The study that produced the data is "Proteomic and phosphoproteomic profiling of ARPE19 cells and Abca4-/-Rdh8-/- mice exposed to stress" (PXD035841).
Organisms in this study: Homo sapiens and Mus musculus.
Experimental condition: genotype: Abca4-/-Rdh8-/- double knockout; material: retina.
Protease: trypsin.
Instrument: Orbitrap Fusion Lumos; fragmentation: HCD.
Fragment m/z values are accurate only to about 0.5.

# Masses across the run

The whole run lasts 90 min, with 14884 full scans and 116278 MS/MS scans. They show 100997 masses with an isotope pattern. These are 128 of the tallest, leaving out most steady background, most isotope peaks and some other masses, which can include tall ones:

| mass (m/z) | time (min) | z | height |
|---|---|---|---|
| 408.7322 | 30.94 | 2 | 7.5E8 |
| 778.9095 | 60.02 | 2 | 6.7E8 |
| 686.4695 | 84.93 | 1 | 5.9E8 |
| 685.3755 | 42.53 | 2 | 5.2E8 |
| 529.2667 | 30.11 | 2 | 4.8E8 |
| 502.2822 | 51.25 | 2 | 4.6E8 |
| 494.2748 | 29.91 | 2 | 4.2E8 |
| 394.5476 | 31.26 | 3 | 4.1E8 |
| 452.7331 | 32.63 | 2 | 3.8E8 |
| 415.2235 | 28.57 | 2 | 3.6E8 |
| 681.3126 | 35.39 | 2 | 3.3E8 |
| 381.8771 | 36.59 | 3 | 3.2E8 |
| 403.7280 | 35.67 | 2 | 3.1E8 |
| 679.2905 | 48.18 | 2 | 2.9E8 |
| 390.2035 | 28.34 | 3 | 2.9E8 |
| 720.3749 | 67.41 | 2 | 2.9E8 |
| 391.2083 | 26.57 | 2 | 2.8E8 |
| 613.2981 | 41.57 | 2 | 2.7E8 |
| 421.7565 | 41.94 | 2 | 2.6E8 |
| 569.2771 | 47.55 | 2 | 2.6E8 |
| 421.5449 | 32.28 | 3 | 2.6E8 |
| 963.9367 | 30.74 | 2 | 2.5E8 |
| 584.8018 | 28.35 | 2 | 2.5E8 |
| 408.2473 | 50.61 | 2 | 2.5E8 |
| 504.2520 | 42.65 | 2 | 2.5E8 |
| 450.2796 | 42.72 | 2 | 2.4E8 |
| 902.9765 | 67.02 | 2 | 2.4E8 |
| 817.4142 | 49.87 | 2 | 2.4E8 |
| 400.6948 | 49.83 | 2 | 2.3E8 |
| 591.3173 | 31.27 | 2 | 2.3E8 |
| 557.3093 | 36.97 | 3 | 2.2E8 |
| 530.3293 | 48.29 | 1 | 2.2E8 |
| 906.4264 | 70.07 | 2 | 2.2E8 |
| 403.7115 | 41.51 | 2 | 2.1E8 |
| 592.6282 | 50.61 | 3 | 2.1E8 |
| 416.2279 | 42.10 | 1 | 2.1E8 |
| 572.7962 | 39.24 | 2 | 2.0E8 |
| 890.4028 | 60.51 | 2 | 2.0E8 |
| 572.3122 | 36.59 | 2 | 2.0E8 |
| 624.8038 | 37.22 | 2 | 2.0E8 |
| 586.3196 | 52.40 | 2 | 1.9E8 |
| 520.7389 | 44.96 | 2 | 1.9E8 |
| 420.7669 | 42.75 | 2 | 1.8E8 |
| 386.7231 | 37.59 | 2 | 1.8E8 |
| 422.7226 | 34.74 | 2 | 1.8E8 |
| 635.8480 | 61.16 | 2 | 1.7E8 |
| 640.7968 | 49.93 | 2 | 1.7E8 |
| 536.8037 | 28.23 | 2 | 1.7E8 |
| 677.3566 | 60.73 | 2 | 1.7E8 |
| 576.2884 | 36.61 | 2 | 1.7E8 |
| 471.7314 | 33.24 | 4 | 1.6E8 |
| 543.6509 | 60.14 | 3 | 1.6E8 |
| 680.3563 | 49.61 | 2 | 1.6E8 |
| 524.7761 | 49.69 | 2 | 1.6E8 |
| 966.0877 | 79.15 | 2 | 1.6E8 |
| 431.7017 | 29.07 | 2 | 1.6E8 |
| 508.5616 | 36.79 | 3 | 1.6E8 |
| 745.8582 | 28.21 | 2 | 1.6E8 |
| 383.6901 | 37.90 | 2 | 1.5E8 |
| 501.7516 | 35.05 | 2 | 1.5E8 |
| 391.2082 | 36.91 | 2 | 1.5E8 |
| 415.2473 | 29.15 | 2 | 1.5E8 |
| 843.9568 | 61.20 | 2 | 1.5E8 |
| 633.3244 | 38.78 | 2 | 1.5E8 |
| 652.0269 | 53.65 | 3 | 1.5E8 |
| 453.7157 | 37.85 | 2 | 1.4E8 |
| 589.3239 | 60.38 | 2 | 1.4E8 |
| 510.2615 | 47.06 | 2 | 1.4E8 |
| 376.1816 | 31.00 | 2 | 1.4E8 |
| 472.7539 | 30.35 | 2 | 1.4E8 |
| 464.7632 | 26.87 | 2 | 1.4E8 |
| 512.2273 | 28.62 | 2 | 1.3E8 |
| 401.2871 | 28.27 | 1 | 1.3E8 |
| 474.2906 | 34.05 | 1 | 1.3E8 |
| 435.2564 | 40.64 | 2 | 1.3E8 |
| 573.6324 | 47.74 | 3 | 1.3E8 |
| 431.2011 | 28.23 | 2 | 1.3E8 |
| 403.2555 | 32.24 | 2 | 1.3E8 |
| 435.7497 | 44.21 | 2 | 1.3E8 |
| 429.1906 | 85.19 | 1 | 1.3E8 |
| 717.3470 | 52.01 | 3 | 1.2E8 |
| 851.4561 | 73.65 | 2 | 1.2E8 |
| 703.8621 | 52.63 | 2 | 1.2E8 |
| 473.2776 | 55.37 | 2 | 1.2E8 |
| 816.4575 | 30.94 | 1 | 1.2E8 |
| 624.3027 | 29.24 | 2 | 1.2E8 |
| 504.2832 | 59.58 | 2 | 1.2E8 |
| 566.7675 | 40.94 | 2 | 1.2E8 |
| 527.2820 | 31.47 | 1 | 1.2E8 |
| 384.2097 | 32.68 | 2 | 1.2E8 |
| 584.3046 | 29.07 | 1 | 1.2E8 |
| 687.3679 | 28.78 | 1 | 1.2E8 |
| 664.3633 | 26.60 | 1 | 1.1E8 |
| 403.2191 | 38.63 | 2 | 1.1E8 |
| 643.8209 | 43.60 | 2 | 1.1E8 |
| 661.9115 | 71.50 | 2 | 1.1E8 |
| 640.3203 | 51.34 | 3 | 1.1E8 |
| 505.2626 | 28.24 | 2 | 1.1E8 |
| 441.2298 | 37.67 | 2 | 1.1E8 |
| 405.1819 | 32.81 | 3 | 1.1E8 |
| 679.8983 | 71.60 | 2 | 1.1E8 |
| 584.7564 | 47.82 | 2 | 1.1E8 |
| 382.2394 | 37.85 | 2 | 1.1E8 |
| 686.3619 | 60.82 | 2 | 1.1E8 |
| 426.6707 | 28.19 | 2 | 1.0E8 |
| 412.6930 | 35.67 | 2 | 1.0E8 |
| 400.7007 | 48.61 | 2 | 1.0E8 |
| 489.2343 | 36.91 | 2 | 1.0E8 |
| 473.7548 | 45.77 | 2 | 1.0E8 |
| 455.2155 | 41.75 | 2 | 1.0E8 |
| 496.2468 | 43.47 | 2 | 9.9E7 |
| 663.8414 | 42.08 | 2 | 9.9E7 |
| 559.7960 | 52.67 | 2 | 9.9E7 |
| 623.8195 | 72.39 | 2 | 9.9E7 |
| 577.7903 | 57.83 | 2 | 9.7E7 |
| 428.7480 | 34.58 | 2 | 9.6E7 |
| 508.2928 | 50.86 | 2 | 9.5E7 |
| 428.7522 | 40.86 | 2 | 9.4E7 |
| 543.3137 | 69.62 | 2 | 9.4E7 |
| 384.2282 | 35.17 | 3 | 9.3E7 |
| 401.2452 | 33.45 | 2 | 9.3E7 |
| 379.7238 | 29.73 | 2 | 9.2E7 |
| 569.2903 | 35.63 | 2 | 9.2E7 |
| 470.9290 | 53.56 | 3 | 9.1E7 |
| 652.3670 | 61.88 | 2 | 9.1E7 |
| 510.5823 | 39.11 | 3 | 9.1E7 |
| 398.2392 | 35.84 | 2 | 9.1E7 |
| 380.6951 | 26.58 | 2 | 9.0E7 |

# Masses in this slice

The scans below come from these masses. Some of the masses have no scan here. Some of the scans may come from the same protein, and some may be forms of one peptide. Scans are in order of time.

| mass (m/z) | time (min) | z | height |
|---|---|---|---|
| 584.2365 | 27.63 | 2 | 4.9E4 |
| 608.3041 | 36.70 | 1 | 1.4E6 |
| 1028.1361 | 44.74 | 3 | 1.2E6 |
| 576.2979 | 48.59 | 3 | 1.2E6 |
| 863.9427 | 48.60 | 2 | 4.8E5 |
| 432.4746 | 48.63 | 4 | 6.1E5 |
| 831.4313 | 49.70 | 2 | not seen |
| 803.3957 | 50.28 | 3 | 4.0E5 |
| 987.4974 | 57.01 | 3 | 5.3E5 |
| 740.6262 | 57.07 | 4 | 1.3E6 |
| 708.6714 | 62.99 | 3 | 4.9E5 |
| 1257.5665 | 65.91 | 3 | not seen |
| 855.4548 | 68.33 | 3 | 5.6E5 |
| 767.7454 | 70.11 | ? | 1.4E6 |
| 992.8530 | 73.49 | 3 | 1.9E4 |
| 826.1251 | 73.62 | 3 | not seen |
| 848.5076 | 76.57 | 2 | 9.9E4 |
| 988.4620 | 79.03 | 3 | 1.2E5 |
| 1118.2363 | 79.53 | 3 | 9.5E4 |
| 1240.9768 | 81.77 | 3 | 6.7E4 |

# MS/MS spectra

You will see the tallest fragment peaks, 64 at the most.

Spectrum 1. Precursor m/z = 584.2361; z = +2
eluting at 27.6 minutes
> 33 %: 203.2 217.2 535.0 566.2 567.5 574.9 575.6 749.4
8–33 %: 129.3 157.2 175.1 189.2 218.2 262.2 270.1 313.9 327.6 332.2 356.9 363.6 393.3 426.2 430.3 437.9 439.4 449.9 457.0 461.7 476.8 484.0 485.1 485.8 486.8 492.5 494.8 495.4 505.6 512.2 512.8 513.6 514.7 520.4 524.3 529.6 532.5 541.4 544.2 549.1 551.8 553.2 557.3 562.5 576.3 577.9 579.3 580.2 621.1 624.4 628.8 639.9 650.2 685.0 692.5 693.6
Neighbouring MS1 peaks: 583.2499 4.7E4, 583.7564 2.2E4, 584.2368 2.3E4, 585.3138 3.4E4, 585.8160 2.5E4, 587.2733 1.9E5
Peptide call: SDESGAEETDK
Chance of being right: 99%
Not ruled out: n/a
Peaks accounted for:
a2	175.1
b2	203.2
y2	262.2
b3	332.2
precursor-18^2	574.9
y6	692.5
y7	749.4

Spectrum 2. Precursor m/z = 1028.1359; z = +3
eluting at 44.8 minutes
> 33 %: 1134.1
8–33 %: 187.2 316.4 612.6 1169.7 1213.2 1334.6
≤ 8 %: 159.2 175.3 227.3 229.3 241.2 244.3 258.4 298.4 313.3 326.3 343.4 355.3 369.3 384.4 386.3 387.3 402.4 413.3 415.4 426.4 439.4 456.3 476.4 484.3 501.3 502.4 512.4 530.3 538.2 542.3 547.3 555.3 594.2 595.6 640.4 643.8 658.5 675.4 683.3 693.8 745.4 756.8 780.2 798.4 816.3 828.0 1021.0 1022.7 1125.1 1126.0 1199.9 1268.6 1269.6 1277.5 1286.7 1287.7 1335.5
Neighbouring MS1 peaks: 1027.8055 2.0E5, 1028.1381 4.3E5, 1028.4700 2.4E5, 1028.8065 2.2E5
Peptide call: GEEVDQSAPEQ(deam)EQPATVSHEEEQASTIR
Chance of being right: 45%
Not ruled out: GEEVDQSAPEQEQ(deam)PATVSHEEEQASTIR - 45%
Too few site-determining ions to place the modification firmly.
Peaks accounted for under the best match:
y1	175.3
b2	187.2
b3-18	298.4
b3	316.4
b4	415.4
y4	476.4
b5-18	512.4
b5	530.3
b6-18	640.4
b7	745.4
y15^2	828.0
y20^2	1134.1
y21^2	1169.7
y10	1199.9
y22^2	1213.2
y23^2	1277.5
y11	1286.7
y11 13C	1287.7
y24^2	1334.6

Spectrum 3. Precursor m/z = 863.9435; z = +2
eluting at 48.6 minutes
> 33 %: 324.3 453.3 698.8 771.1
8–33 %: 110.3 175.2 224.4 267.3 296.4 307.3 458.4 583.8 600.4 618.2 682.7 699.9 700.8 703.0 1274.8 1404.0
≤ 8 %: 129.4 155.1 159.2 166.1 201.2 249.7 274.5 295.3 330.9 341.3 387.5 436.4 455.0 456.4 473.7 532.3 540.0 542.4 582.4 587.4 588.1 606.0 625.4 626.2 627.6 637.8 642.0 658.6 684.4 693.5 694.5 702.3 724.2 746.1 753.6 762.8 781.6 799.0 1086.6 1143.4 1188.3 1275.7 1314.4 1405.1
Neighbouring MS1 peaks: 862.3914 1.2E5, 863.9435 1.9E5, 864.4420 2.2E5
Peptide call: WHESTKEELEALVR
Chance of being right: 99%
Not ruled out: n/a
Peaks accounted for:
imm(H)	110.3
y1	175.2
y2	274.5
a2	296.4
b2	324.3
y3	387.5
b3	453.3
y4	458.4
y5	587.4
y6-18	682.7
y13^2	771.1
y11	1274.8
y11 13C	1275.7
y12	1404.0
y12 13C	1405.1

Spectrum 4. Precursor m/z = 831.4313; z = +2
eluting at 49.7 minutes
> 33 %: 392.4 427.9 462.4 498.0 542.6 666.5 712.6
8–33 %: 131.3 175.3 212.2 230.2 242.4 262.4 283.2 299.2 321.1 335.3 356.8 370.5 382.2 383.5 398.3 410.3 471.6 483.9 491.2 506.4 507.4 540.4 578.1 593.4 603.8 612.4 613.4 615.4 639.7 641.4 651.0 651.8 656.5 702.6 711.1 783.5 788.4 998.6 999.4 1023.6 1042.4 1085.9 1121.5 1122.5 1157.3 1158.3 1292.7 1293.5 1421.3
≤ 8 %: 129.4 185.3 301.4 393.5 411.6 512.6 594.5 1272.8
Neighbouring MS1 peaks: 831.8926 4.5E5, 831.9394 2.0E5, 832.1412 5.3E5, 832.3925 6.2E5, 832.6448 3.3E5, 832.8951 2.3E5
Peptide call: LQQGLVSSQQSLMSR
Chance of being right: 90%
Not ruled out: n/a
Peaks accounted for:
y1	175.3
b2	242.4
y2	262.4
b3	370.5
b4-17	410.3
y4	506.4
b5	540.4
y5	593.4
b6	639.7
y13^2	711.1
y9	1023.6
y10	1122.5
y12	1292.7

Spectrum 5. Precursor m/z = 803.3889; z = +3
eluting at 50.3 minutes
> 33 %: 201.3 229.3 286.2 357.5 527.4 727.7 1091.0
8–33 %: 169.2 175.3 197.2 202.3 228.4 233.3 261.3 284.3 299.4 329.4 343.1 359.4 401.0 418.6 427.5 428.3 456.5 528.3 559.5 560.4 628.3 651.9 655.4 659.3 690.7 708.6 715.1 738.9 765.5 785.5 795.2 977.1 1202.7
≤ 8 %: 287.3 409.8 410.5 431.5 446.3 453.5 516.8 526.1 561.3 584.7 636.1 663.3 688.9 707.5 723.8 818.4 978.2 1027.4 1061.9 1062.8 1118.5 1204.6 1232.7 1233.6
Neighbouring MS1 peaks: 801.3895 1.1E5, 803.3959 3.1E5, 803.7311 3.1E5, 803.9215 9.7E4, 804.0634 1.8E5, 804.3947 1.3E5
Peptide call: DLGAVAQVHAEN(deam)GDIVEEEQKR
Chance of being right: 90%
Not ruled out: n/a
Peaks accounted for:
y1	175.3
a2	201.3
b2	229.3
b3	286.2
a4	329.4
b4	357.5
y6^2	409.8
a5	428.3
y3	431.5
b9^2	446.3
b5	456.5
b6	527.4
b6 13C	528.3
y4	560.4
y16^3	628.3
y17^3	651.9
b7	655.4
y11^2	659.3
y19^3	708.6
y12-18^2	715.1
y20^3	727.7
y21^3	765.5
y6	818.4
y17^2	977.1
y20^2	1091.0
y10	1202.7

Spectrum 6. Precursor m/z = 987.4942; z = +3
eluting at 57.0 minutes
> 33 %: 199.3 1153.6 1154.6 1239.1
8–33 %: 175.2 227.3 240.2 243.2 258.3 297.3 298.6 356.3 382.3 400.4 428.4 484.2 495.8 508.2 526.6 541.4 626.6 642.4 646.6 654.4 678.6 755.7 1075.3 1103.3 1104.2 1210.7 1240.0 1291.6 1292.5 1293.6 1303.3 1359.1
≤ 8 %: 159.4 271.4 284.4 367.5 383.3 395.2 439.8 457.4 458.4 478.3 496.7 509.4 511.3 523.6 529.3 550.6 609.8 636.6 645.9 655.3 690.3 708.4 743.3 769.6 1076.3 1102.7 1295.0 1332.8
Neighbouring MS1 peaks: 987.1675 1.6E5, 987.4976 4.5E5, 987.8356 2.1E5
Peptide call: none found

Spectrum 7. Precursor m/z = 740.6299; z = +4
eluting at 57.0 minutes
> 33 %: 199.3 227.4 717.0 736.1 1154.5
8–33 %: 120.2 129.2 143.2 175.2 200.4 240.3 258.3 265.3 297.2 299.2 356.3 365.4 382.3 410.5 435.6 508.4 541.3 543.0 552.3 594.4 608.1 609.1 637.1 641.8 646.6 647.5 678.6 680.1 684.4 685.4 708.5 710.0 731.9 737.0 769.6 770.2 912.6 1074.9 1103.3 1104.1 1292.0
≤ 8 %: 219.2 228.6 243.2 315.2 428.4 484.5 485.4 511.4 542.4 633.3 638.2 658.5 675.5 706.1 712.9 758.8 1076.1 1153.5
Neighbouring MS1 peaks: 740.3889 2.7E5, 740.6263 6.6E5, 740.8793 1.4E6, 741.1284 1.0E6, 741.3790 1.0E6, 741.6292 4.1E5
Peptide call: LLEQGITGPEGHVLSHPEEVEAEAVYR
Chance of being right: 99%
Not ruled out: n/a
Peaks accounted for:
y1	175.2
a2	199.3
y3^2	219.2
b2	227.4
b3	356.3
b4	484.5
y4	508.4
b5	541.3
y17^3	641.8
y11^2	646.6
b19^3	675.5
y6	708.5
y19^3	717.0
y20^3	736.1
y13^2	758.8
y19^2	1074.9
y20^2	1103.3

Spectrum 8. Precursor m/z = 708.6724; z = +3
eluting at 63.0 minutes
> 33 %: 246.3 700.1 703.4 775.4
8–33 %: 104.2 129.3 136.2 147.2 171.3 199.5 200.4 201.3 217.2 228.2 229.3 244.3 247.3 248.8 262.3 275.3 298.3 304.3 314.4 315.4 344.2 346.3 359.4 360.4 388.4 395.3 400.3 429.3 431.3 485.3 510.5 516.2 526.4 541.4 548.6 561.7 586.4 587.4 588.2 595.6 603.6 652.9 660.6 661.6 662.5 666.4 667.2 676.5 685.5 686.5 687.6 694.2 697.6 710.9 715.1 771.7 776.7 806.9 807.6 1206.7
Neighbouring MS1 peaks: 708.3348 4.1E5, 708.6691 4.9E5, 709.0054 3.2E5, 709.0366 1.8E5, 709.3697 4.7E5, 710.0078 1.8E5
Peptide call: MNLSEEVDLEDYVARPDK at M+1
Chance of being right: 50%
Not ruled out: MNLSEEVDLEDYVAR(cit)PDK - 10%; other - 40%
The extra dalton could be deamidation or an isotope peak.
Peaks accounted for under the best match:
imm(M)	104.2
y1-18	129.3
imm(Y)	136.2
y1	147.2
b2-18	228.2
b2-17	229.3
y2-18	244.3
b2	246.3
y2	262.3
y3 or b3	359.4
b4-17	429.3
y5	586.4
y5 13C	587.4
y10^2	603.6
a6	676.5
y6	685.5

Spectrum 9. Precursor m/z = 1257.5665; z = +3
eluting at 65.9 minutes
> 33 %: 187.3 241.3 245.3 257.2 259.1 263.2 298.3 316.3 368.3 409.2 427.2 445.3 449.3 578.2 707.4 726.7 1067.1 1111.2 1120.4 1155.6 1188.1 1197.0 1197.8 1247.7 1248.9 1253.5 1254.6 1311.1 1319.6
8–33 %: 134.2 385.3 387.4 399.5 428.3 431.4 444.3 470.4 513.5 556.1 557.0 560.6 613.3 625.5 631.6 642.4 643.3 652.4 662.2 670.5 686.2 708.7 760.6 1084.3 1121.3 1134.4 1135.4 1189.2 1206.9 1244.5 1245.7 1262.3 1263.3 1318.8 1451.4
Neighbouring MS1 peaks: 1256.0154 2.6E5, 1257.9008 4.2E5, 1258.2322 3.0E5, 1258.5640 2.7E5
Peptide call: AAC(cam)EQLHQQQQQQQEETTAATLLLQGEEEGEED at M+1
Chance of being right: 40%
Not ruled out: AAC(cam)EQLHQ(deam)QQQQQQEETTAATLLLQGEEEGEED - 10%; AAC(cam)EQLHQQ(deam)QQQQQEETTAATLLLQGEEEGEED - 10%; AAC(cam)EQ(deam)LHQQQQQQQEETTAATLLLQGEEEGEED - 5%; other - 35%
Peaks accounted for under the best match:
y1	134.2
y2	263.2
y4-18	431.4
y4	449.3
y5	578.2
b11^2	662.2
y6	707.4
b18^2	1084.3
y10	1134.4
y10 13C	1135.4
y11	1247.7
b22^2	1262.3
b23^2	1318.8

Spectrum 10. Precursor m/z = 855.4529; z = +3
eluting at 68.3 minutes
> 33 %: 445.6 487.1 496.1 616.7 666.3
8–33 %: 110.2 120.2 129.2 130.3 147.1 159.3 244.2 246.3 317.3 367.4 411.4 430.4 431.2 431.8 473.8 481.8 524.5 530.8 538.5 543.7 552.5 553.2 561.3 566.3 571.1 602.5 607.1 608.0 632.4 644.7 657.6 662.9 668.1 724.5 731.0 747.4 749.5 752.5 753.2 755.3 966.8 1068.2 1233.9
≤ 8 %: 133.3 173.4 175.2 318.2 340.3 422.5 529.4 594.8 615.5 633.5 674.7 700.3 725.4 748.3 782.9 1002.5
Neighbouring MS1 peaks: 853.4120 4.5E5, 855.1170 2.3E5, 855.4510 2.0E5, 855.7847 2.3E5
Peptide call: RPIAQWHTLQVEEEVDAMLAVK at M+1
Chance of being right: 75%
Not ruled out: RPIAQWHTLQ(deam)VEEEVDAMLAVK - 10%; other - 15%
The extra dalton could be deamidation or an isotope peak.
Peaks accounted for under the best match:
imm(H)	110.2
a1 or y1-18	129.2
y1	147.1
y2	246.3
y3	317.3
b3	367.4
y4	430.4
b7^2	445.6
b8^2	496.1
b9^2	552.5
y5	561.3
b5	566.3
y6-17	615.5
b10^2	616.7
y6	632.4
b16^3	644.7
b11^2	666.3
y13^2	731.0
y7	747.4
b6	752.5
b16^2	966.8

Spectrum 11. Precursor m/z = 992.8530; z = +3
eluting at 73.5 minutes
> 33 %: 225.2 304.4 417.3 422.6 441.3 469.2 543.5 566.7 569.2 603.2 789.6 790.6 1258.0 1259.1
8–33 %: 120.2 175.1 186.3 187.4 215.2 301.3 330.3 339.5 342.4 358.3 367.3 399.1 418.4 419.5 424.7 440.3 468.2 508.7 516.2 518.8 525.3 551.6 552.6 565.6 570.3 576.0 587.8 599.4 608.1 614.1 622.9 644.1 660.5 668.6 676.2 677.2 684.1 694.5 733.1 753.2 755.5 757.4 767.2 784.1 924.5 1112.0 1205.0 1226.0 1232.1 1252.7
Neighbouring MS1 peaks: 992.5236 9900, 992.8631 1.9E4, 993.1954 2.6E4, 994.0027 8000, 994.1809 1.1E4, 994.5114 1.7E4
Peptide call: SHNTEPGLVLTLGQGDVGQLGLGESVLER at M+1
Chance of being right: 70%
Not ruled out: SHNTEPGLVLTLGQ(deam)GDVGQLGLGESVLER - 5%; SHNTEPGLVLTLGQGDVGQ(deam)LGLGESVLER - 5%; other - 20%
Peaks accounted for under the best match:
y1	175.1
b2	225.2
y2	304.4
y3	417.3
b4	440.3
y4	516.2
b5	569.2
b5 13C	570.3
y5	603.2
b13^2	660.5
b15^2	753.2
y7	789.6
y12	1258.0
y12 13C	1259.1

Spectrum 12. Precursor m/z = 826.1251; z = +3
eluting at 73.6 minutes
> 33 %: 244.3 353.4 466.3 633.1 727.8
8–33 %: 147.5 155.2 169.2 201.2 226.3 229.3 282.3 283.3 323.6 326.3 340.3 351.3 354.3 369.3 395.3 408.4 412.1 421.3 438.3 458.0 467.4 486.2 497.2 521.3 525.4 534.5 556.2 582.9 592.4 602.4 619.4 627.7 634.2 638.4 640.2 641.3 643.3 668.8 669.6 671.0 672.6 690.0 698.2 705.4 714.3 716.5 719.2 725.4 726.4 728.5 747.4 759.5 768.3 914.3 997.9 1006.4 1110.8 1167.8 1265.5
Peptide call: LAPALPAAPAPAGNPGPVPTPDFIPK
Chance of being right: 99%
Not ruled out: n/a
Peaks accounted for:
y2-18	226.3
y2	244.3
b3	282.3
y3-17	340.3
b4	353.4
b4 13C	354.3
y8^2	458.0
b5	466.3
b5 13C	467.4
y10^2	556.2
y5-17	602.4
y5	619.4
y12^2	633.1
y13^2	690.0
b8	705.4
y6	716.5
y21^2	1006.4
y10	1110.8
y11	1167.8

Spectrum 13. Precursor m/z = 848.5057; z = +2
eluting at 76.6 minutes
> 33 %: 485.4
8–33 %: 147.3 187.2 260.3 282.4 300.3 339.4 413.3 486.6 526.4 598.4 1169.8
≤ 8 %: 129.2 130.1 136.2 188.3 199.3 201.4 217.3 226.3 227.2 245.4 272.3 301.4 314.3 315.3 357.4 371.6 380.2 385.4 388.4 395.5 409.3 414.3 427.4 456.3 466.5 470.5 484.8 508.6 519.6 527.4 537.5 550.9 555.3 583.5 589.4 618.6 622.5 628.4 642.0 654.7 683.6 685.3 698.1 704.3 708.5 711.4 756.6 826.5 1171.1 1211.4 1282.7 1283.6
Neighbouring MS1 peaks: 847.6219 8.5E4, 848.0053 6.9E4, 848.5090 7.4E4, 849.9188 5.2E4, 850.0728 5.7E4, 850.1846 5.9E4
Peptide call: VSILIGASQDLIPQLK at M+1
Chance of being right: 90%
Not ruled out: IDQKAVDSQILPKIK - 5%
The evidence is split between these peptides.
Peaks accounted for under the best match:
y1-18	129.2
y1	147.3
b2	187.2
y2	260.3
a3	272.3
b3-18	282.4
b3	300.3
a4	385.4
y3	388.4
b4-18	395.5
b4	413.3
b4 13C	414.3
y4	485.4
y4 13C	486.6
b5-18	508.6
b5	526.4
b5 13C	527.4
b6	583.5
y5	598.4
y12^2	642.0
y7	826.5
y11	1169.8

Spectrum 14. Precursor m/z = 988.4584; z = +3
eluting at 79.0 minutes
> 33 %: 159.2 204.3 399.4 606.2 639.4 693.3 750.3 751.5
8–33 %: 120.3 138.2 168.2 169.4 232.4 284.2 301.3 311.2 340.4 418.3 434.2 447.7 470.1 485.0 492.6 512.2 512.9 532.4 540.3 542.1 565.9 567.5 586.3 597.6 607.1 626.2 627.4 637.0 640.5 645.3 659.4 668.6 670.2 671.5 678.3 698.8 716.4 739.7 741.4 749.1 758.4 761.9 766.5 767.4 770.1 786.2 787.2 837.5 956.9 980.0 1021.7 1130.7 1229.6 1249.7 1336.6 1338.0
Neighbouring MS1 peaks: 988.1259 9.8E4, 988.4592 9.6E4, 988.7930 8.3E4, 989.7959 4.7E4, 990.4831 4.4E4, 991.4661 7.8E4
Peptide call: GHESEVFIC(cam)AWN(deam)PVSDLLASGSGDSTAR
Chance of being right: 55%
Not ruled out: GHESEVFIC(cam)AWNPVSDLLASGSGDSTAR at M+1 - 35%
The extra dalton could be deamidation or an isotope peak.
Peaks accounted for under the best match:
imm(W)	159.2
y4	434.2
a5	512.2
b5	540.3
b10^2	565.9
y6	606.2
y6 13C	607.1
b6	639.4
b6 13C	640.5
y7	693.3
b12^2	716.4
y8	750.3
y9	837.5
y13	1249.7
y14	1336.6

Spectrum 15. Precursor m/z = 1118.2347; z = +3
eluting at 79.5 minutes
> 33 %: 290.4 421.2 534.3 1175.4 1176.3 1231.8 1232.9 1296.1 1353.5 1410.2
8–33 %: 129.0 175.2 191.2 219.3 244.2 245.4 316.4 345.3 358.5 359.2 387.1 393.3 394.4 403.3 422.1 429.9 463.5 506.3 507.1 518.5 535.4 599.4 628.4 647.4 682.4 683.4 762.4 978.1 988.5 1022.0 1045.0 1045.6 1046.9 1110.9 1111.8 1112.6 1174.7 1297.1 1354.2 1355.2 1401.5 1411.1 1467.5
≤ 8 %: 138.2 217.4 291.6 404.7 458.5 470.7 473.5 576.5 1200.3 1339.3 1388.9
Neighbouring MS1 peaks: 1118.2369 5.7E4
Peptide call: AFAMIIDKLEEDISSSMTN(deam)STAASRPPVTLR
Chance of being right: 80%
Not ruled out: other - 20%
Peaks accounted for:
y1	175.2
a2	191.2
b2	219.3
b3	290.4
a4	393.3
b4-18	403.3
b4	421.2
b4 13C	422.1
y8^2	463.5
a5	506.3
b5	534.3
b5 13C	535.4
y12^2	628.4
b6	647.4
y6	682.4
y6 13C	683.4
b7	762.4
y28^3	1022.0
y29^3	1045.6
y20^2	1046.9
precursor-18^3	1112.6
y22^2	1175.4
y23^2	1231.8
y24^2	1296.1
y25^2	1353.5
y26^2	1410.2

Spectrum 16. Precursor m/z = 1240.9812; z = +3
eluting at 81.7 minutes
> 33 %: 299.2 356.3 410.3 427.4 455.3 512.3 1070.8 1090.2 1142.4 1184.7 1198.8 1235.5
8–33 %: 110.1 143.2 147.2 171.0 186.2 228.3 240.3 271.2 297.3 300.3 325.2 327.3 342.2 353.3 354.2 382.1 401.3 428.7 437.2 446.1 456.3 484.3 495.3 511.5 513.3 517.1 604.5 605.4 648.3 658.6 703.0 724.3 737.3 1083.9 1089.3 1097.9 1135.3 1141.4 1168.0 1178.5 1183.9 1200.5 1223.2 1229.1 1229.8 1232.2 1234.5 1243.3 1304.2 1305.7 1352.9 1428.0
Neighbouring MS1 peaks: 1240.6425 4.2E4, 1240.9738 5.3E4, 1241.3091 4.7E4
Peptide call: GLQGVGPGSNDETLLSAVASALHTSSAPITGQ(deam)VSAAVEK
Chance of being right: 50%
Not ruled out: GLQGVGPGSNDETLLSAVASALHTSSAPITGQVSAAVEK at M+1 - 30%; other - 20%
The extra dalton could be deamidation or an isotope peak.
Peaks accounted for under the best match:
imm(H)	110.1
a2	143.2
y1	147.2
b2	171.0
a3	271.2
b3	299.2
b4	356.3
b5-18	437.2
y4	446.1
b5	455.3
b5 13C	456.3
a6	484.3
b6-17	495.3
b6	512.3
b6 13C	513.3
y5	517.1
y6	604.5
y6 13C	605.4
b8-18	648.3
y33^3	1070.8
y24^2	1142.4
y37^3	1184.7
y25^2	1198.8
y12	1200.5
y27^2	1305.7
y29^2	1428.0

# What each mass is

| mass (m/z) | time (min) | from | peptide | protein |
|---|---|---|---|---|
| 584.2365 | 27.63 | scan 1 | SDESGAEETDK | Thoc2 |
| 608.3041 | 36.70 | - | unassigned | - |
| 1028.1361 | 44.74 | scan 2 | GEEVDQSAPEQ(deam)EQPATVSHEEEQASTIR (site uncertain) | Epb41l3 |
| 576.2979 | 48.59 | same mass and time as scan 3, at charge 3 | WHESTKEELEALVR | Dpysl4 |
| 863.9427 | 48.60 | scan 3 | WHESTKEELEALVR | Dpysl4 |
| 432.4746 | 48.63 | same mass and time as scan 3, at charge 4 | WHESTKEELEALVR | Dpysl4 |
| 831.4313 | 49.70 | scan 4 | LQQGLVSSQQSLMSR | Kmt5c |
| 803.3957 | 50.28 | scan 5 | DLGAVAQVHAEN(deam)GDIVEEEQKR | Dpysl4 |
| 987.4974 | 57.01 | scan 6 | unassigned | - |
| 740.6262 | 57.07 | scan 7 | LLEQGITGPEGHVLSHPEEVEAEAVYR | Dpysl4 |
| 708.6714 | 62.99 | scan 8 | MNLSEEVDLEDYVARPDK at M+1 (only a guess) | Psmc4, if the peptide is right |
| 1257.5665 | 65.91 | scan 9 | AAC(cam)EQLHQQQQQQQEETTAATLLLQGEEEGEED at M+1 (only a guess) | Pura, if the peptide is right |
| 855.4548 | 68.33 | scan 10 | RPIAQWHTLQVEEEVDAMLAVK at M+1 (uncertain) | Syt1 |
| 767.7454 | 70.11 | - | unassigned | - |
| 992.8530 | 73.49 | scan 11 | SHNTEPGLVLTLGQGDVGQLGLGESVLER at M+1 (uncertain) | Rcc1, if the peptide is right |
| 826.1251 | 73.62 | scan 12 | LAPALPAAPAPAGNPGPVPTPDFIPK | Kmt5c |
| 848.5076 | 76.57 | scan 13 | VSILIGASQDLIPQLK at M+1 | Comt |
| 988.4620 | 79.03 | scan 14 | GHESEVFIC(cam)AWN(deam)PVSDLLASGSGDSTAR (uncertain) | Tbl1x (or a close relative) |
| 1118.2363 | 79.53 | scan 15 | AFAMIIDKLEEDISSSMTN(deam)STAASRPPVTLR (uncertain) | Pcbp2, if the peptide is right |
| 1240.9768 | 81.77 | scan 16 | GLQGVGPGSNDETLLSAVASALHTSSAPITGQ(deam)VSAAVEK (uncertain) | Mbd2 |

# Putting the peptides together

- Scans 3, 5 and 7: 3 peptides of Dihydropyrimidinase-related protein 4 (Dpysl4, O35098). These scans cover residues 144-157 and 190-238 of its 572 residues.
- Scans 4 and 12: 2 peptides of Histone-lysine N-methyltransferase KMT5C (Kmt5c, Q6Q783). These scans cover residues 268-282 and 411-436 of its 468 residues.